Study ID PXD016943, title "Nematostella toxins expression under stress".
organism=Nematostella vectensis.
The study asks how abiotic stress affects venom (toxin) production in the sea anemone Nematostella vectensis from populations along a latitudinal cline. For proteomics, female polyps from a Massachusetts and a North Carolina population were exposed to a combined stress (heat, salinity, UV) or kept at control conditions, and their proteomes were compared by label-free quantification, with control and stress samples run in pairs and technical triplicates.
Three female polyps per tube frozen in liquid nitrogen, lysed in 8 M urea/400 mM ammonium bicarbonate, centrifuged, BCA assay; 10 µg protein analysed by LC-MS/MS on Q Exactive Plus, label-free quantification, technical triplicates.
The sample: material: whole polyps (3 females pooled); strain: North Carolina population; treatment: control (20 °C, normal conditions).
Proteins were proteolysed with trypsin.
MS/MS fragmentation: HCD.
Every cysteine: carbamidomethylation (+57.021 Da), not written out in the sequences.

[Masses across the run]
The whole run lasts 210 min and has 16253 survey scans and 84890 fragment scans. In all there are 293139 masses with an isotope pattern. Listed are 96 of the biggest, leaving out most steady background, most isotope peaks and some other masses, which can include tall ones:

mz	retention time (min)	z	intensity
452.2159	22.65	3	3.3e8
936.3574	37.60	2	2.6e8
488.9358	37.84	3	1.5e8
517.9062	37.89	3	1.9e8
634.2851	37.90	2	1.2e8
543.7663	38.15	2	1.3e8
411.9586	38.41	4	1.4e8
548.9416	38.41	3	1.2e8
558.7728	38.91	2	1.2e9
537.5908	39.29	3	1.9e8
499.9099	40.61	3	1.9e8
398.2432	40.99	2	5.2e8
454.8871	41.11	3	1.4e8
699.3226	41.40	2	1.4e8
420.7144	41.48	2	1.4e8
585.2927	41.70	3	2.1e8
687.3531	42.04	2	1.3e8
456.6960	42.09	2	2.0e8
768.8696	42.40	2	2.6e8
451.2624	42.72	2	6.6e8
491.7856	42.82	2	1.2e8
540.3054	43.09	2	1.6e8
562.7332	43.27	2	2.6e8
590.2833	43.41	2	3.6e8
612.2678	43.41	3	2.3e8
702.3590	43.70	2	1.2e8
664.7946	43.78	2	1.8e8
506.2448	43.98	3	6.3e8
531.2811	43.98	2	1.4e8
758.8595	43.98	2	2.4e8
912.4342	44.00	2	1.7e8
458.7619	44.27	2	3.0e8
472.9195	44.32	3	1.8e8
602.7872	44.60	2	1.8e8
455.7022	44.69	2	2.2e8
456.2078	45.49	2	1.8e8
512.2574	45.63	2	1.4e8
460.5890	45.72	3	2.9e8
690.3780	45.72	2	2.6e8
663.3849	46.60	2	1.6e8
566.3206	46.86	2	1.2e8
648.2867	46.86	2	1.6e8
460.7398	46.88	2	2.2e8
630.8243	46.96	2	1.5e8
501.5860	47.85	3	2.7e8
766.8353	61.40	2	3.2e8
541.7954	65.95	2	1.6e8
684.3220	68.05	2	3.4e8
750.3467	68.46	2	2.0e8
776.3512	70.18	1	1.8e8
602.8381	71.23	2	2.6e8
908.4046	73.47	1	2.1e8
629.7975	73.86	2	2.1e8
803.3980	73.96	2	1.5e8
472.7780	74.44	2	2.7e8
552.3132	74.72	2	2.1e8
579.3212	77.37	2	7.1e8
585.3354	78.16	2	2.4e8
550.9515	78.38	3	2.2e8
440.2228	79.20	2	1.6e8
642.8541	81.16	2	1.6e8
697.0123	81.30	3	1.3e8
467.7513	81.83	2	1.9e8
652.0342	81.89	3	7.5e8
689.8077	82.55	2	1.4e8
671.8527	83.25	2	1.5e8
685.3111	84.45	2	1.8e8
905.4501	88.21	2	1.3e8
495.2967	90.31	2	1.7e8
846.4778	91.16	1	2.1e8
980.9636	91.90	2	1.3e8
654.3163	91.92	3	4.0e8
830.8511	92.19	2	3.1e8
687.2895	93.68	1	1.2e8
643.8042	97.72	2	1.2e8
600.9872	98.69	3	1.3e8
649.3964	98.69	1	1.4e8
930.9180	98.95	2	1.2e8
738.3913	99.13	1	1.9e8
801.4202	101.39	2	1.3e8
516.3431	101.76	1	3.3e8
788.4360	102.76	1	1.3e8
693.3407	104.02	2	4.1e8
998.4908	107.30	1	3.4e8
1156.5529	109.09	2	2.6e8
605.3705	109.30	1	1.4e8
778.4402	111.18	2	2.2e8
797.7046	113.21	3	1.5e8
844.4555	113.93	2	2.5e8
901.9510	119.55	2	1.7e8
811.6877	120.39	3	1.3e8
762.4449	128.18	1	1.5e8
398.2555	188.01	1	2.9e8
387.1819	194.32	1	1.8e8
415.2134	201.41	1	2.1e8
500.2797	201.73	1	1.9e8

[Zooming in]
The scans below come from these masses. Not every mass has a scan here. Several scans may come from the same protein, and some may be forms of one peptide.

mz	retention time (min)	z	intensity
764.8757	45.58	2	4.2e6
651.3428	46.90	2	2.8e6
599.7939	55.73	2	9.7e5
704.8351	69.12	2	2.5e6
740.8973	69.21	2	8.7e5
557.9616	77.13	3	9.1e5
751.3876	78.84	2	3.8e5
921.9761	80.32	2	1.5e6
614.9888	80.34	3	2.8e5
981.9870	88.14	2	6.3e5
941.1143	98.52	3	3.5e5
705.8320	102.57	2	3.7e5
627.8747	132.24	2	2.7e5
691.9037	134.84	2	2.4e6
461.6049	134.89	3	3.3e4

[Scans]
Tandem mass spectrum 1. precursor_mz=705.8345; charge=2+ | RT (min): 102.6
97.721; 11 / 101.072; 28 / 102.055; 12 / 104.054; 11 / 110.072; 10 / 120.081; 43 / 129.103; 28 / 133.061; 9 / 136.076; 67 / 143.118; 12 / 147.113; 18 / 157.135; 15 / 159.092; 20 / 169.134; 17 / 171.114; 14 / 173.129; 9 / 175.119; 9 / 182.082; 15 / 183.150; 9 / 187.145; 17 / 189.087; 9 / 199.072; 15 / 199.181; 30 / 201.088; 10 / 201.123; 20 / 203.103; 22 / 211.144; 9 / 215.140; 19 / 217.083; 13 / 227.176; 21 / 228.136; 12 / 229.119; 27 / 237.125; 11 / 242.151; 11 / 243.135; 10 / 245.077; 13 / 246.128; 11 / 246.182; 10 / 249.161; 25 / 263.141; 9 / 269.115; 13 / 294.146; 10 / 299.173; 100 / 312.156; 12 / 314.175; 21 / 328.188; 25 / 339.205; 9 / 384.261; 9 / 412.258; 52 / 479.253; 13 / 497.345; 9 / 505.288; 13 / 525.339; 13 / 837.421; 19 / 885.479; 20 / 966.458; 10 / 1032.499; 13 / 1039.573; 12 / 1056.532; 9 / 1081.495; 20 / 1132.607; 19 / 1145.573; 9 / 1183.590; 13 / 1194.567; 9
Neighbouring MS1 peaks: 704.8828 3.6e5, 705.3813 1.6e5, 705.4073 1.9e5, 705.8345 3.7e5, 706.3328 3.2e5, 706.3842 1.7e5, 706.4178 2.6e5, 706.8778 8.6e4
Fragment assignments: 102.055 (a1) | 104.054 (M immonium) | 129.103 (y1-18) | 147.113 (y1) | 189.087 (a2) | 199.072 (b2-18) | 217.083 (b2) | 246.182 (y2) | 312.156 (b3-18) | 837.421 (y7) | 966.458 (y8) | 1081.495 (y9)
Putative peptide: ESLDEMTEMVVK
ID confidence: fairly high

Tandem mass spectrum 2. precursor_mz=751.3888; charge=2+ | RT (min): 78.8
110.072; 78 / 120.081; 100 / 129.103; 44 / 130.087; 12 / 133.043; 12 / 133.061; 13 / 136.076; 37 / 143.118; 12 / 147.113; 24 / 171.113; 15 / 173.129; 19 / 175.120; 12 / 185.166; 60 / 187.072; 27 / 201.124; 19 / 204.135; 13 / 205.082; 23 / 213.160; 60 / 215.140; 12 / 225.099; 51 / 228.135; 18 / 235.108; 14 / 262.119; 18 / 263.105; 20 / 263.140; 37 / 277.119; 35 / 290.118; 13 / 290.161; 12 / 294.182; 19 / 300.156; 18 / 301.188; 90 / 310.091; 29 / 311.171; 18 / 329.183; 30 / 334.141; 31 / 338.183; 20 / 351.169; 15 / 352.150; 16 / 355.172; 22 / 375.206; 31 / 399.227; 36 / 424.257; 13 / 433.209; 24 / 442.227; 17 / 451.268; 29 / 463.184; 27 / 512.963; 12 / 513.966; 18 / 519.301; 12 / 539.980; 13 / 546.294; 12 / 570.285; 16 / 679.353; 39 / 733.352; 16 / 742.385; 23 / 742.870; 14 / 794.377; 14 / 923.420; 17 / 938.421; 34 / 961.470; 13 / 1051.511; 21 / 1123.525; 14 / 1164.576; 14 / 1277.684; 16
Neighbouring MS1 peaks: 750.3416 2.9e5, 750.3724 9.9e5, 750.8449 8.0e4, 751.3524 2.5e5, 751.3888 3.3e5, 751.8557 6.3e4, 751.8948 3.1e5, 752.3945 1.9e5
Fragment assignments: 110.072 (H immonium) | 120.081 (F immonium) | 129.103 (y1-18) | 130.087 (y1-17) | 147.113 (y1) | 201.124 (y2-17) | 225.099 (b2) | 338.183 (b3) | 399.227 (internal LIGD) | 451.268 (b4) | 742.385 (precursor-18^2) | 742.870 (precursor-17^2) | 938.421 (y9) | 1051.511 (y10) | 1277.684 (y12)
Putative peptide: HSLLIGDDATNFAK
ID confidence: fairly high

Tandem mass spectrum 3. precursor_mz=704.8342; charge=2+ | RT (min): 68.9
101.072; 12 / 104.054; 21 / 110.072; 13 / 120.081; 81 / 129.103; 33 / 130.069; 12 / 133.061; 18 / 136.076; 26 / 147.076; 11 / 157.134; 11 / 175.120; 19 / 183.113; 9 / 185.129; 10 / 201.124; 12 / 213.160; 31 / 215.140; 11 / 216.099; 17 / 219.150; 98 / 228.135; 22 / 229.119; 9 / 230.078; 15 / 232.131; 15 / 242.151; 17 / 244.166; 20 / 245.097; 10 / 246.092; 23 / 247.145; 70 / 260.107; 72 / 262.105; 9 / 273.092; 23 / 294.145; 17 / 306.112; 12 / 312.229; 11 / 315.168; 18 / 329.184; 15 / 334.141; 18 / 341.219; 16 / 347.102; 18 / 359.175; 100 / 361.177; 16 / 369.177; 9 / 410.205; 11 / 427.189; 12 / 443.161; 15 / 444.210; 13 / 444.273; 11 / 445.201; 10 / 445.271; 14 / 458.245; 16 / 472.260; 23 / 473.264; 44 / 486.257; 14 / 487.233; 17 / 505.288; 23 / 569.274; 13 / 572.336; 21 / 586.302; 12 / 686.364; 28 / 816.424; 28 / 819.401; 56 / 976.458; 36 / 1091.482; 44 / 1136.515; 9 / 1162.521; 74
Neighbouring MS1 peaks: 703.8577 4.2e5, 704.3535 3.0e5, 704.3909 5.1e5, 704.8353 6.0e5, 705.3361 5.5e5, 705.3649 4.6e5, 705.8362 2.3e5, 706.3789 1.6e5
Fragment assignments: 120.081 (F immonium) | 175.120 (y1) | 219.150 (a2) | 247.145 (b2) | 334.141 (internal FAD) | 347.102 (internal ADC) | 816.424 (y7) | 976.458 (y8) | 1091.482 (y9) | 1162.521 (y10)
Putative peptide: VFADCLPNSTER
ID confidence: fairly high

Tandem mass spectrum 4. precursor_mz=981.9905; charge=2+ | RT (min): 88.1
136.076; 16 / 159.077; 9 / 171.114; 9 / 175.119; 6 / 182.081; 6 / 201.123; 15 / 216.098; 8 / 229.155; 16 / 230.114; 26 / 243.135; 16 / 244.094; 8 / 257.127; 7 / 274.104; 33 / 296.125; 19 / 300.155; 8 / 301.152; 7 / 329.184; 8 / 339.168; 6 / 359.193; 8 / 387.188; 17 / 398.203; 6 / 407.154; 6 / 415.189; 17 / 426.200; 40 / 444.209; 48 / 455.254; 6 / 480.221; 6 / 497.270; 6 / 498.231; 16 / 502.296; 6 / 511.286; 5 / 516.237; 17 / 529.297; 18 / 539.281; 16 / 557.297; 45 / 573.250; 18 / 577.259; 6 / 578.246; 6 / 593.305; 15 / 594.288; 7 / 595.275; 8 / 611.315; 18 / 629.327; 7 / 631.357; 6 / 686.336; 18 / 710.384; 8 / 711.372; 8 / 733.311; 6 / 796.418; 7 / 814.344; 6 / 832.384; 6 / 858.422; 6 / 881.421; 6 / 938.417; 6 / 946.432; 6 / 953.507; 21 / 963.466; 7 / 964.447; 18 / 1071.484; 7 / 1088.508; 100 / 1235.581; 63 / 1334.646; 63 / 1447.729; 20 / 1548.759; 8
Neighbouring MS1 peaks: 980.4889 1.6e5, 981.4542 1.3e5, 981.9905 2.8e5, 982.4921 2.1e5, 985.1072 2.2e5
Fragment assignments: 159.077 (b2) | 216.098 (internal NT) | 230.114 (b3) | 244.094 (internal EN) | 257.127 (internal AAN) | 301.152 (b4) | 329.184 (internal NTI) | 498.231 (b6-18) | 502.296 (y4) | 516.237 (b6) | 611.315 (b7-18) | 629.327 (b7) | 710.384 (b8-18) | 711.372 (b8-17) | 1071.484 (y9-17) | 1088.508 (y9) | 1235.581 (y10) | 1334.646 (y11) | 1447.729 (y12)
Putative peptide: SAAANTIVFPACEENLQK
ID confidence: high

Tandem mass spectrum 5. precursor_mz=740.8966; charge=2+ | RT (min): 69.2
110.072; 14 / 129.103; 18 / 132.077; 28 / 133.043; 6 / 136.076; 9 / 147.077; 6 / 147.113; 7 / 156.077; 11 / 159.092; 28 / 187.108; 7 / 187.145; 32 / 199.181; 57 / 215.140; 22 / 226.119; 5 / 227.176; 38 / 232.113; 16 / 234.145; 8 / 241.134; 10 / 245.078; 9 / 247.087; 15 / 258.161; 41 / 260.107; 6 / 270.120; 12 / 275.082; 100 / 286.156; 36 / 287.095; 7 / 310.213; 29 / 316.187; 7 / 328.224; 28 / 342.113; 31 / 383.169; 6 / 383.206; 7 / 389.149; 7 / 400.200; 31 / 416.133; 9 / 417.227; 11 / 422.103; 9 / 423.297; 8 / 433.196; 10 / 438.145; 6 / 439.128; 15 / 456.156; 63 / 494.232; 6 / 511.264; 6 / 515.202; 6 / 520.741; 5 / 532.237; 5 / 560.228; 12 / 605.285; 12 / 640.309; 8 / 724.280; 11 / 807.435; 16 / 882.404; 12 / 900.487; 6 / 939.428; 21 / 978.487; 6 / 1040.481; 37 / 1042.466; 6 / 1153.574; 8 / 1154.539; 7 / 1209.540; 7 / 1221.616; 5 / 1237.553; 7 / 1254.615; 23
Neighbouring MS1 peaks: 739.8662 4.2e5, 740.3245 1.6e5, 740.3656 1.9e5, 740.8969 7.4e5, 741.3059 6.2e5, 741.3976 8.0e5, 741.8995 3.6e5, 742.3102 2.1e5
Fragment assignments: 110.072 (H immonium) | 156.077 (y1) | 199.181 (a2) | 227.176 (b2) | 270.120 (y2) | 310.213 (b3-18) | 316.187 (internal TIT) | 328.224 (b3) | 383.206 (y3) | 423.297 (b4-18) | 433.196 (y7-17^2) | 494.232 (y4-17) | 511.264 (y4) | 520.741 (y9^2) | 640.309 (y5) | 882.404 (y7) | 939.428 (y8) | 1040.481 (y9) | 1153.574 (y10) | 1254.615 (y11)
Putative peptide: IITITGNQEQINH
ID confidence: high

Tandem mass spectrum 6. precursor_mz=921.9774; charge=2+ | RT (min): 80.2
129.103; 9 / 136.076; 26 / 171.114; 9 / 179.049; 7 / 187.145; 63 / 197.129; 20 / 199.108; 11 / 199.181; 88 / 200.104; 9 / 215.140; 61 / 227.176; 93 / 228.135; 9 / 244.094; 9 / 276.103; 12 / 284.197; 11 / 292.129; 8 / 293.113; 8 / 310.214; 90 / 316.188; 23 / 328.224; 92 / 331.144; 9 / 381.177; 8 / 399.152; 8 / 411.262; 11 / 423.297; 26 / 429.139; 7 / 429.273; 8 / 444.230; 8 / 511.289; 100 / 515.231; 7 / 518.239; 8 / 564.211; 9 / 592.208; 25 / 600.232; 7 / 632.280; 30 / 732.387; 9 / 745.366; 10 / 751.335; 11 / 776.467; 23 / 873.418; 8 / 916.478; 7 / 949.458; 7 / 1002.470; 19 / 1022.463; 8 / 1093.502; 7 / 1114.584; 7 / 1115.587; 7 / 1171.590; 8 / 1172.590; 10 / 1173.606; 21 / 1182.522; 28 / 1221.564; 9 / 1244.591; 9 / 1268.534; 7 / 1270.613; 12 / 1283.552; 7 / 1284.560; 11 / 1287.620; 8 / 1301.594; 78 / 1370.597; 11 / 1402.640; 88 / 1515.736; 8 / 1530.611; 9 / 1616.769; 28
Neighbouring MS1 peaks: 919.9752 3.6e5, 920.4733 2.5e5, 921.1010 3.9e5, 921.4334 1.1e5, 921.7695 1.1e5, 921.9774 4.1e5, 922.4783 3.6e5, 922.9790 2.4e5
Compared with scan 5, the neutral mass is about 362.16 Da heavier. Shared peaks include that scan's b2 and b3. Shifted by that mass: scan 5's y1 to 518.239 (y4 here), y2 to 632.280 (y5 here), y3 to 745.366 (y6 here), y4 to 873.418 (y7 here), y5 to 1002.470 (y8 here).
Fragment assignments: 136.076 (Y immonium) | 187.145 (internal IT-28) | 197.129 (internal IT-18) | 199.181 (a2) | 200.104 (internal AQ) | 215.140 (internal IT) | 227.176 (b2) | 228.135 (internal IN) | 292.129 (y2-18) | 293.113 (y2-17) | 310.214 (b3-18) | 316.188 (internal TIT) | 328.224 (b3) | 381.177 (y3) | 423.297 (b4-18) | 429.273 (internal ITIT) | 518.239 (y4) | 632.280 (y5) | 745.366 (y6) | 873.418 (y7) | 1002.470 (y8) | 1284.560 (y11-17) | 1301.594 (y11) | 1402.640 (y12) | 1515.736 (y13) | 1616.769 (y14)
Putative peptide: IITITGNQEQINHAQY
ID confidence: high

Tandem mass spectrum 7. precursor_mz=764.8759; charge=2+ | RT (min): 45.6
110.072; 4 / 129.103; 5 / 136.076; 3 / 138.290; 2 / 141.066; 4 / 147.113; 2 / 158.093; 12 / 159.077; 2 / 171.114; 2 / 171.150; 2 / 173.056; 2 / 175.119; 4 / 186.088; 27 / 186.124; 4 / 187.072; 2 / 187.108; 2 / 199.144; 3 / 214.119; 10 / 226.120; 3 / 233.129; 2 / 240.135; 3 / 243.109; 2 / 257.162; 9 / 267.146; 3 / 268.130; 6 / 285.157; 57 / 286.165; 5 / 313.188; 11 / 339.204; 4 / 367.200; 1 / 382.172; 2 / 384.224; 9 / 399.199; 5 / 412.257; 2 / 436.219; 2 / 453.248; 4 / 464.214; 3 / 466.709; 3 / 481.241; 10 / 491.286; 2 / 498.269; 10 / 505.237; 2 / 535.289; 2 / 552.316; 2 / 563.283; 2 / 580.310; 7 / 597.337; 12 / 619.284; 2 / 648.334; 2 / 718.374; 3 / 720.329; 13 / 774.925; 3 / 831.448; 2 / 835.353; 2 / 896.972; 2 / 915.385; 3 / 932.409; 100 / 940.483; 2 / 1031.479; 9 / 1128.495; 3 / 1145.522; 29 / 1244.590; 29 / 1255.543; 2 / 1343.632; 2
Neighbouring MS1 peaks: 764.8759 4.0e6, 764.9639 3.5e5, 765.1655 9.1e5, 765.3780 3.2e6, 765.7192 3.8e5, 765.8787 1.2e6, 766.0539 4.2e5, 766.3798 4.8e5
Fragment assignments: 158.093 (a2) | 171.114 (internal AV) | 171.150 (internal VV-28) | 175.119 (y1) | 186.088 (b2) | 186.124 (internal VN-28) | 199.144 (internal VV) | 214.119 (internal VN) | 257.162 (a3) | 267.146 (b3-18) | 268.130 (b3-17) | 285.157 (b3) | 313.188 (internal VVN) | 367.200 (b4-17) | 384.224 (b4) | 412.257 (internal VVNV) | 466.709 (y8^2) | 481.241 (b5-17) | 498.269 (b5) | 505.237 (y4) | 580.310 (b6-17) | 597.337 (b6) | 619.284 (y5) | 720.329 (y6) | 835.353 (y7) | 915.385 (y8-17) | 932.409 (y8) | 1031.479 (y9) | 1128.495 (y10-17) | 1145.522 (y10) | 1244.590 (y11)
Putative peptide: NAVVNVPDTNSNER
ID confidence: high

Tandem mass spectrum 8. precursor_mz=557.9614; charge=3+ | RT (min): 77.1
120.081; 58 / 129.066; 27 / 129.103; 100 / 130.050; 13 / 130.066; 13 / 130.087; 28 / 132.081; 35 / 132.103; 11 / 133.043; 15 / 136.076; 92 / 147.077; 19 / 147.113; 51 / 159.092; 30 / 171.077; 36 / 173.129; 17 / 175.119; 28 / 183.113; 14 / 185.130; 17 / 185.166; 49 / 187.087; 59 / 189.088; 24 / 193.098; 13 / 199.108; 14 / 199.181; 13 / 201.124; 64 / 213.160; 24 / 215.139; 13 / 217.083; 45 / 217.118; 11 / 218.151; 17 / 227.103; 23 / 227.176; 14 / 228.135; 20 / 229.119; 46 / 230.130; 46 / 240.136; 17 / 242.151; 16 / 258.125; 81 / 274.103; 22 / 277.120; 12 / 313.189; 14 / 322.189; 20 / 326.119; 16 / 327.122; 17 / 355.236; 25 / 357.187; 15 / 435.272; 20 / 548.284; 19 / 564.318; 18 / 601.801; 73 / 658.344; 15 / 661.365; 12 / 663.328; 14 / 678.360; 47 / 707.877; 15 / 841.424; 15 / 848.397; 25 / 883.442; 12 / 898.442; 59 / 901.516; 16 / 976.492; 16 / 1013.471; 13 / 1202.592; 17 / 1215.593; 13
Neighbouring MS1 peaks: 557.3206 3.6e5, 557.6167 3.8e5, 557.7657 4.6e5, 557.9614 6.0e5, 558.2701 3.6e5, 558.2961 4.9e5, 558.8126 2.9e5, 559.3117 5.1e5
Fragment assignments: 129.103 (y1-18) | 130.087 (y1-17) | 147.113 (y1) | 159.092 (W immonium) | 201.124 (y2-17) | 218.151 (y2) | 230.130 (a2) | 258.125 (b2) | 274.103 (internal GES) | 601.801 (y11^2) | 658.344 (y12^2) | 678.360 (b6-18) | 707.877 (y13^2) | 848.397 (y8) | 976.492 (y9) | 1202.592 (y11)
Putative peptide: AWVLPEKGESLDEAK
ID confidence: high

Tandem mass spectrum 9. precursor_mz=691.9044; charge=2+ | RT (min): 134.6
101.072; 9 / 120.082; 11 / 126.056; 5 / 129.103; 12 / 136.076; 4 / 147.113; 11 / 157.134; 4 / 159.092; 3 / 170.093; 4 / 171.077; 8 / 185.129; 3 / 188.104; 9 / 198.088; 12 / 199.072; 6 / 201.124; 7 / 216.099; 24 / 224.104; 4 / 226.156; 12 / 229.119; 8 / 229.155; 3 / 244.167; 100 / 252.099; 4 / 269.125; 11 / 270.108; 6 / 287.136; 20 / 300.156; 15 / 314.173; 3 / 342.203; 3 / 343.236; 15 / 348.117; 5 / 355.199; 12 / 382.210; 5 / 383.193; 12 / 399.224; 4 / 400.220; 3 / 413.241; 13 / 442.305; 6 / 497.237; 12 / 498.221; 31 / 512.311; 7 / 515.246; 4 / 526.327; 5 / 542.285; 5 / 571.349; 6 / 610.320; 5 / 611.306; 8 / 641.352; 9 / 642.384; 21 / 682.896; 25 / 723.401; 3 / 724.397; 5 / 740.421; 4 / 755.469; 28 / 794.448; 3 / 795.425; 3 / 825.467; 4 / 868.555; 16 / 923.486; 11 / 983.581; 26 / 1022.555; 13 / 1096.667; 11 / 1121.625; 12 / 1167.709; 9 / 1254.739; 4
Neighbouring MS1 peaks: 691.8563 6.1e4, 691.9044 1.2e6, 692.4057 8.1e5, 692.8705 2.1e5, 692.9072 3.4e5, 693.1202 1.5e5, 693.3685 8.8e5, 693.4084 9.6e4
Fragment assignments: 101.072 (a1) | 129.103 (y1-18) | 147.113 (y1) | 157.134 (internal AL-28) | 185.129 (internal AL) | 188.104 (a2) | 198.088 (b2-18) | 199.072 (b2-17) | 201.124 (internal LD-28) | 216.099 (b2) | 226.156 (y2-18) | 229.119 (internal LD) | 244.167 (y2) | 269.125 (b3-18) | 270.108 (b3-17) | 287.136 (b3) | 300.156 (internal ALD) | 314.173 (internal LAE) | 342.203 (internal LDI) | 343.236 (y3) | 382.210 (b4-18) | 383.193 (b4-17) | 399.224 (internal AEVV) | 400.220 (b4) | 413.241 (internal ALDI) | 442.305 (y4) | 497.237 (b5-18) | 498.221 (b5-17) | 515.246 (b5) | 571.349 (y5) | 610.320 (b6-18) | 611.306 (b6-17) | 642.384 (y6) | 682.896 (precursor-18^2) | 723.401 (b7-18) | 724.397 (b7-17) | 755.469 (y7) | 794.448 (b8-18) | 795.425 (b8-17) | 868.555 (y8) | 923.486 (b9-18) | 983.581 (y9) | 1022.555 (b10-18) | 1096.667 (y10) | 1121.625 (b11-18) | 1167.709 (y11) | 1254.739 (y12)
Putative peptide: QSALDILAEVVPK
ID confidence: high

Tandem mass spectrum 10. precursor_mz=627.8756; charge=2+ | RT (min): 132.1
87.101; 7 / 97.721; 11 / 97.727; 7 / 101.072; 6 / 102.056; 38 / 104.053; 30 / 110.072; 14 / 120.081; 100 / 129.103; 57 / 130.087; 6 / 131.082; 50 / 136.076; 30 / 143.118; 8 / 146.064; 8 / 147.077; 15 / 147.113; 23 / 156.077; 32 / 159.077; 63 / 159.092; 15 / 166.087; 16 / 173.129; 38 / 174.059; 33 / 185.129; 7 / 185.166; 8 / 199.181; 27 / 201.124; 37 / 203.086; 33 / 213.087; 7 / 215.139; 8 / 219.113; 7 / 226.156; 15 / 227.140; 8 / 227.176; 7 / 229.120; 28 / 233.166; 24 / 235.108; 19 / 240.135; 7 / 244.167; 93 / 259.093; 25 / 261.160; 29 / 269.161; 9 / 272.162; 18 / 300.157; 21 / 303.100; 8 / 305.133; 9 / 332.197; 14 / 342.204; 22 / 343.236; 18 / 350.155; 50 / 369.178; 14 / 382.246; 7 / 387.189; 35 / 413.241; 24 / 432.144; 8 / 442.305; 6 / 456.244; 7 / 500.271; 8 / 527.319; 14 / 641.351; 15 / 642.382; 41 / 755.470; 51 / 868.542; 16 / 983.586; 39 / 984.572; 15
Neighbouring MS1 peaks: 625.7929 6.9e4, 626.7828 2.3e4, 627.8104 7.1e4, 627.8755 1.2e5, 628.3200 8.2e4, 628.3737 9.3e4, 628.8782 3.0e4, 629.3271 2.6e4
Compared with scan 9, the neutral mass is about 128.06 Da lighter. The peaks in common include that scan's y1, y2, y3, y4, y6, y7, y8 and y9. Shifted by that mass: that scan's b3 to 159.077 (b2 here), b4 to 272.162 (b3 here), b5 to 387.189 (b4 here).
Fragment assignments: 102.056 (E immonium) | 129.103 (y1-18) | 130.087 (y1-17) | 131.082 (a2) | 147.113 (y1) | 159.077 (b2) | 226.156 (y2-18) | 227.140 (y2-17) | 244.167 (y2) | 272.162 (b3) | 300.157 (internal ALD) | 342.204 (internal LDI) | 343.236 (y3) | 369.178 (b4-18) | 387.189 (b4) | 413.241 (internal ALDI) | 442.305 (y4) | 500.271 (b5) | 642.382 (y6) | 755.470 (y7) | 868.542 (y8) | 983.586 (y9)
Putative peptide: SALDILAEVVPK
ID confidence: high

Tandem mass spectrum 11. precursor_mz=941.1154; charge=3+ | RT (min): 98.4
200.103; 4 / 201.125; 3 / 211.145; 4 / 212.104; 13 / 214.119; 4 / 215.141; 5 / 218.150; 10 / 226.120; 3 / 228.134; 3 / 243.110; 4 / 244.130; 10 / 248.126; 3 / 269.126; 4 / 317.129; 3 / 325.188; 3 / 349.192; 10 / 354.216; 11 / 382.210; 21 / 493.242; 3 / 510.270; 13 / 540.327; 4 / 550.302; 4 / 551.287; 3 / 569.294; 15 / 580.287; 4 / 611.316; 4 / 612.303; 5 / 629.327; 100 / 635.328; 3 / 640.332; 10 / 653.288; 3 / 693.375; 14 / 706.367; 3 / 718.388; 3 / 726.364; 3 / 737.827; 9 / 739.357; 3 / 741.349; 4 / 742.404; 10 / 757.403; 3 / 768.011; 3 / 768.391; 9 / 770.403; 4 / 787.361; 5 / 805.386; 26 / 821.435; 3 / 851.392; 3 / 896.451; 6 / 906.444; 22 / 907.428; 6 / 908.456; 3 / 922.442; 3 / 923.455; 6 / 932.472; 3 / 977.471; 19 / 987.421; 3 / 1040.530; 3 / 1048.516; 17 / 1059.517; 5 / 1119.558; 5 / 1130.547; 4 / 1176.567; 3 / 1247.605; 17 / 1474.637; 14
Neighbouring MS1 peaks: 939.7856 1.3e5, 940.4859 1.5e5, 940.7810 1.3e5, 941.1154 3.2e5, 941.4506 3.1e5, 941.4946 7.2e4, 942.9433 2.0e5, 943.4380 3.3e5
Fragment assignments: 200.103 (internal AGA) | 201.125 (y2-17) | 214.119 (internal AAA) | 218.150 (y2) | 228.134 (internal VGA) | 244.130 (a3) | 349.192 (y3) | 551.287 (b6-18) | 569.294 (b6) | 640.332 (b7) | 768.391 (b9) | 805.386 (y8) | 896.451 (b11) | 906.444 (y9) | 977.471 (y10) | 1048.516 (y11) | 1059.517 (b12) | 1119.558 (y12) | 1130.547 (b13) | 1247.605 (y14) | 1474.637 (b16)
Putative peptide: VGDSPIAGAGAYADNDVGAAAATGNGDIMAK with an M+1 precursor
ID confidence: high

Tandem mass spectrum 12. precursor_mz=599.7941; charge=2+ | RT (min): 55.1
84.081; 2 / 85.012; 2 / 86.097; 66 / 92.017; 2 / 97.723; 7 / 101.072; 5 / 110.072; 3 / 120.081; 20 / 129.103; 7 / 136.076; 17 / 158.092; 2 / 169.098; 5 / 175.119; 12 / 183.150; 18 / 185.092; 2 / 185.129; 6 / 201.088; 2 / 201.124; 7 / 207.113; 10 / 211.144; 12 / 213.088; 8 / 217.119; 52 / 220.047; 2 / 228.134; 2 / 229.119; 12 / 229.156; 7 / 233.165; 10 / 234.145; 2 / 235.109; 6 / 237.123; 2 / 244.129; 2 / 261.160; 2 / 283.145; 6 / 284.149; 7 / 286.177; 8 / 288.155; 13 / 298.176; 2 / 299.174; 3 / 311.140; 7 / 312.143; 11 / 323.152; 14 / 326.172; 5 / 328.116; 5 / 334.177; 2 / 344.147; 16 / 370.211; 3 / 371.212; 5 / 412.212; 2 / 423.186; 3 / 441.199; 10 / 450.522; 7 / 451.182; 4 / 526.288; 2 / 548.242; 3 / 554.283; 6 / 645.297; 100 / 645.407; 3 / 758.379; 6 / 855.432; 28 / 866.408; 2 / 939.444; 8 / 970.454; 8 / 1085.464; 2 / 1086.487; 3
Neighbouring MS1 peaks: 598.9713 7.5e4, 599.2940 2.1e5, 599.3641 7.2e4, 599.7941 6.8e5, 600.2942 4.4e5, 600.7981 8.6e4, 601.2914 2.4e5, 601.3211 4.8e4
Fragment assignments: 86.097 (L/I immonium) | 158.092 (y1-17) | 175.119 (y1) | 183.150 (internal PL-28) | 185.092 (internal DP-28) | 201.124 (a2) | 211.144 (internal PL) | 213.088 (internal DP) | 229.119 (b2) | 323.152 (y6^2) | 326.172 (internal DPL) | 328.116 (internal DDP) | 344.147 (b3) | 423.186 (b4-18) | 441.199 (b4) | 526.288 (a5) | 548.242 (y5) | 554.283 (b5) | 645.297 (y6) | 758.379 (y7) | 855.432 (y8) | 970.454 (y9)
Putative peptide: IDDPLPGSNDR
ID confidence: high

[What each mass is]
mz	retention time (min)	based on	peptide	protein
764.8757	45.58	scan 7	NAVVNVPDTNSNER	K Homology domain-containing protein (A7SGC0)
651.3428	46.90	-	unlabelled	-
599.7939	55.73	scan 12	IDDPLPGSNDR	K Homology domain-containing protein (A7SGC0)
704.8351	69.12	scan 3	VFADCLPNSTER	K Homology domain-containing protein (A7SGC0)
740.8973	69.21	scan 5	IITITGNQEQINH	K Homology domain-containing protein (A7SGC0)
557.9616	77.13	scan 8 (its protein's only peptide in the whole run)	AWVLPEKGESLDEAK	EF-hand domain-containing protein (A7SND1) (rests on one peptide)
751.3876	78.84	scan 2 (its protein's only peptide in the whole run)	HSLLIGDDATNFAK	Uncharacterized protein (A7RFG0) (rests on one peptide)
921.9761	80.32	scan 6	IITITGNQEQINHAQY	K Homology domain-containing protein (A7SGC0)
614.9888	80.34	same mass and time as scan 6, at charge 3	IITITGNQEQINHAQY	K Homology domain-containing protein (A7SGC0)
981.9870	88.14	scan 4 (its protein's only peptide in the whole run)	SAAANTIVFPACEENLQK	Synaptobrevin homolog YKT6 (A7SYX4) (rests on one peptide)
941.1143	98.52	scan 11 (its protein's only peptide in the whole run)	VGDSPIAGAGAYADNDVGAAAATGNGDIMAK with an M+1 precursor	Uncharacterized protein (A7RFG0) (rests on one peptide)
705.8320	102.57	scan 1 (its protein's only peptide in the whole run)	ESLDEMTEMVVK	Insulin-degrading enzyme (A7SEX7) (rests on one peptide)
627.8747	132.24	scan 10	SALDILAEVVPK	K Homology domain-containing protein (A7SGC0)
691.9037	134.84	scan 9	QSALDILAEVVPK	K Homology domain-containing protein (A7SGC0)
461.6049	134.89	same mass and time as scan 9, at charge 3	QSALDILAEVVPK	K Homology domain-containing protein (A7SGC0)

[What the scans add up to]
- Scans 2 and 11: 2 peptides of Uncharacterized protein (NEMVEDRAFT_v1g79749, A7RFG0). These scans cover residues 130-143 and 237-267 of its 317 residues.
- Scans 3, 5, 6, 7, 9, 10 and 12: 7 peptides of K Homology domain-containing protein (NEMVEDRAFT_v1g170326, A7SGC0). These scans cover residues 83-96, 105-117, 160-171 and 379-405 of its 419 residues.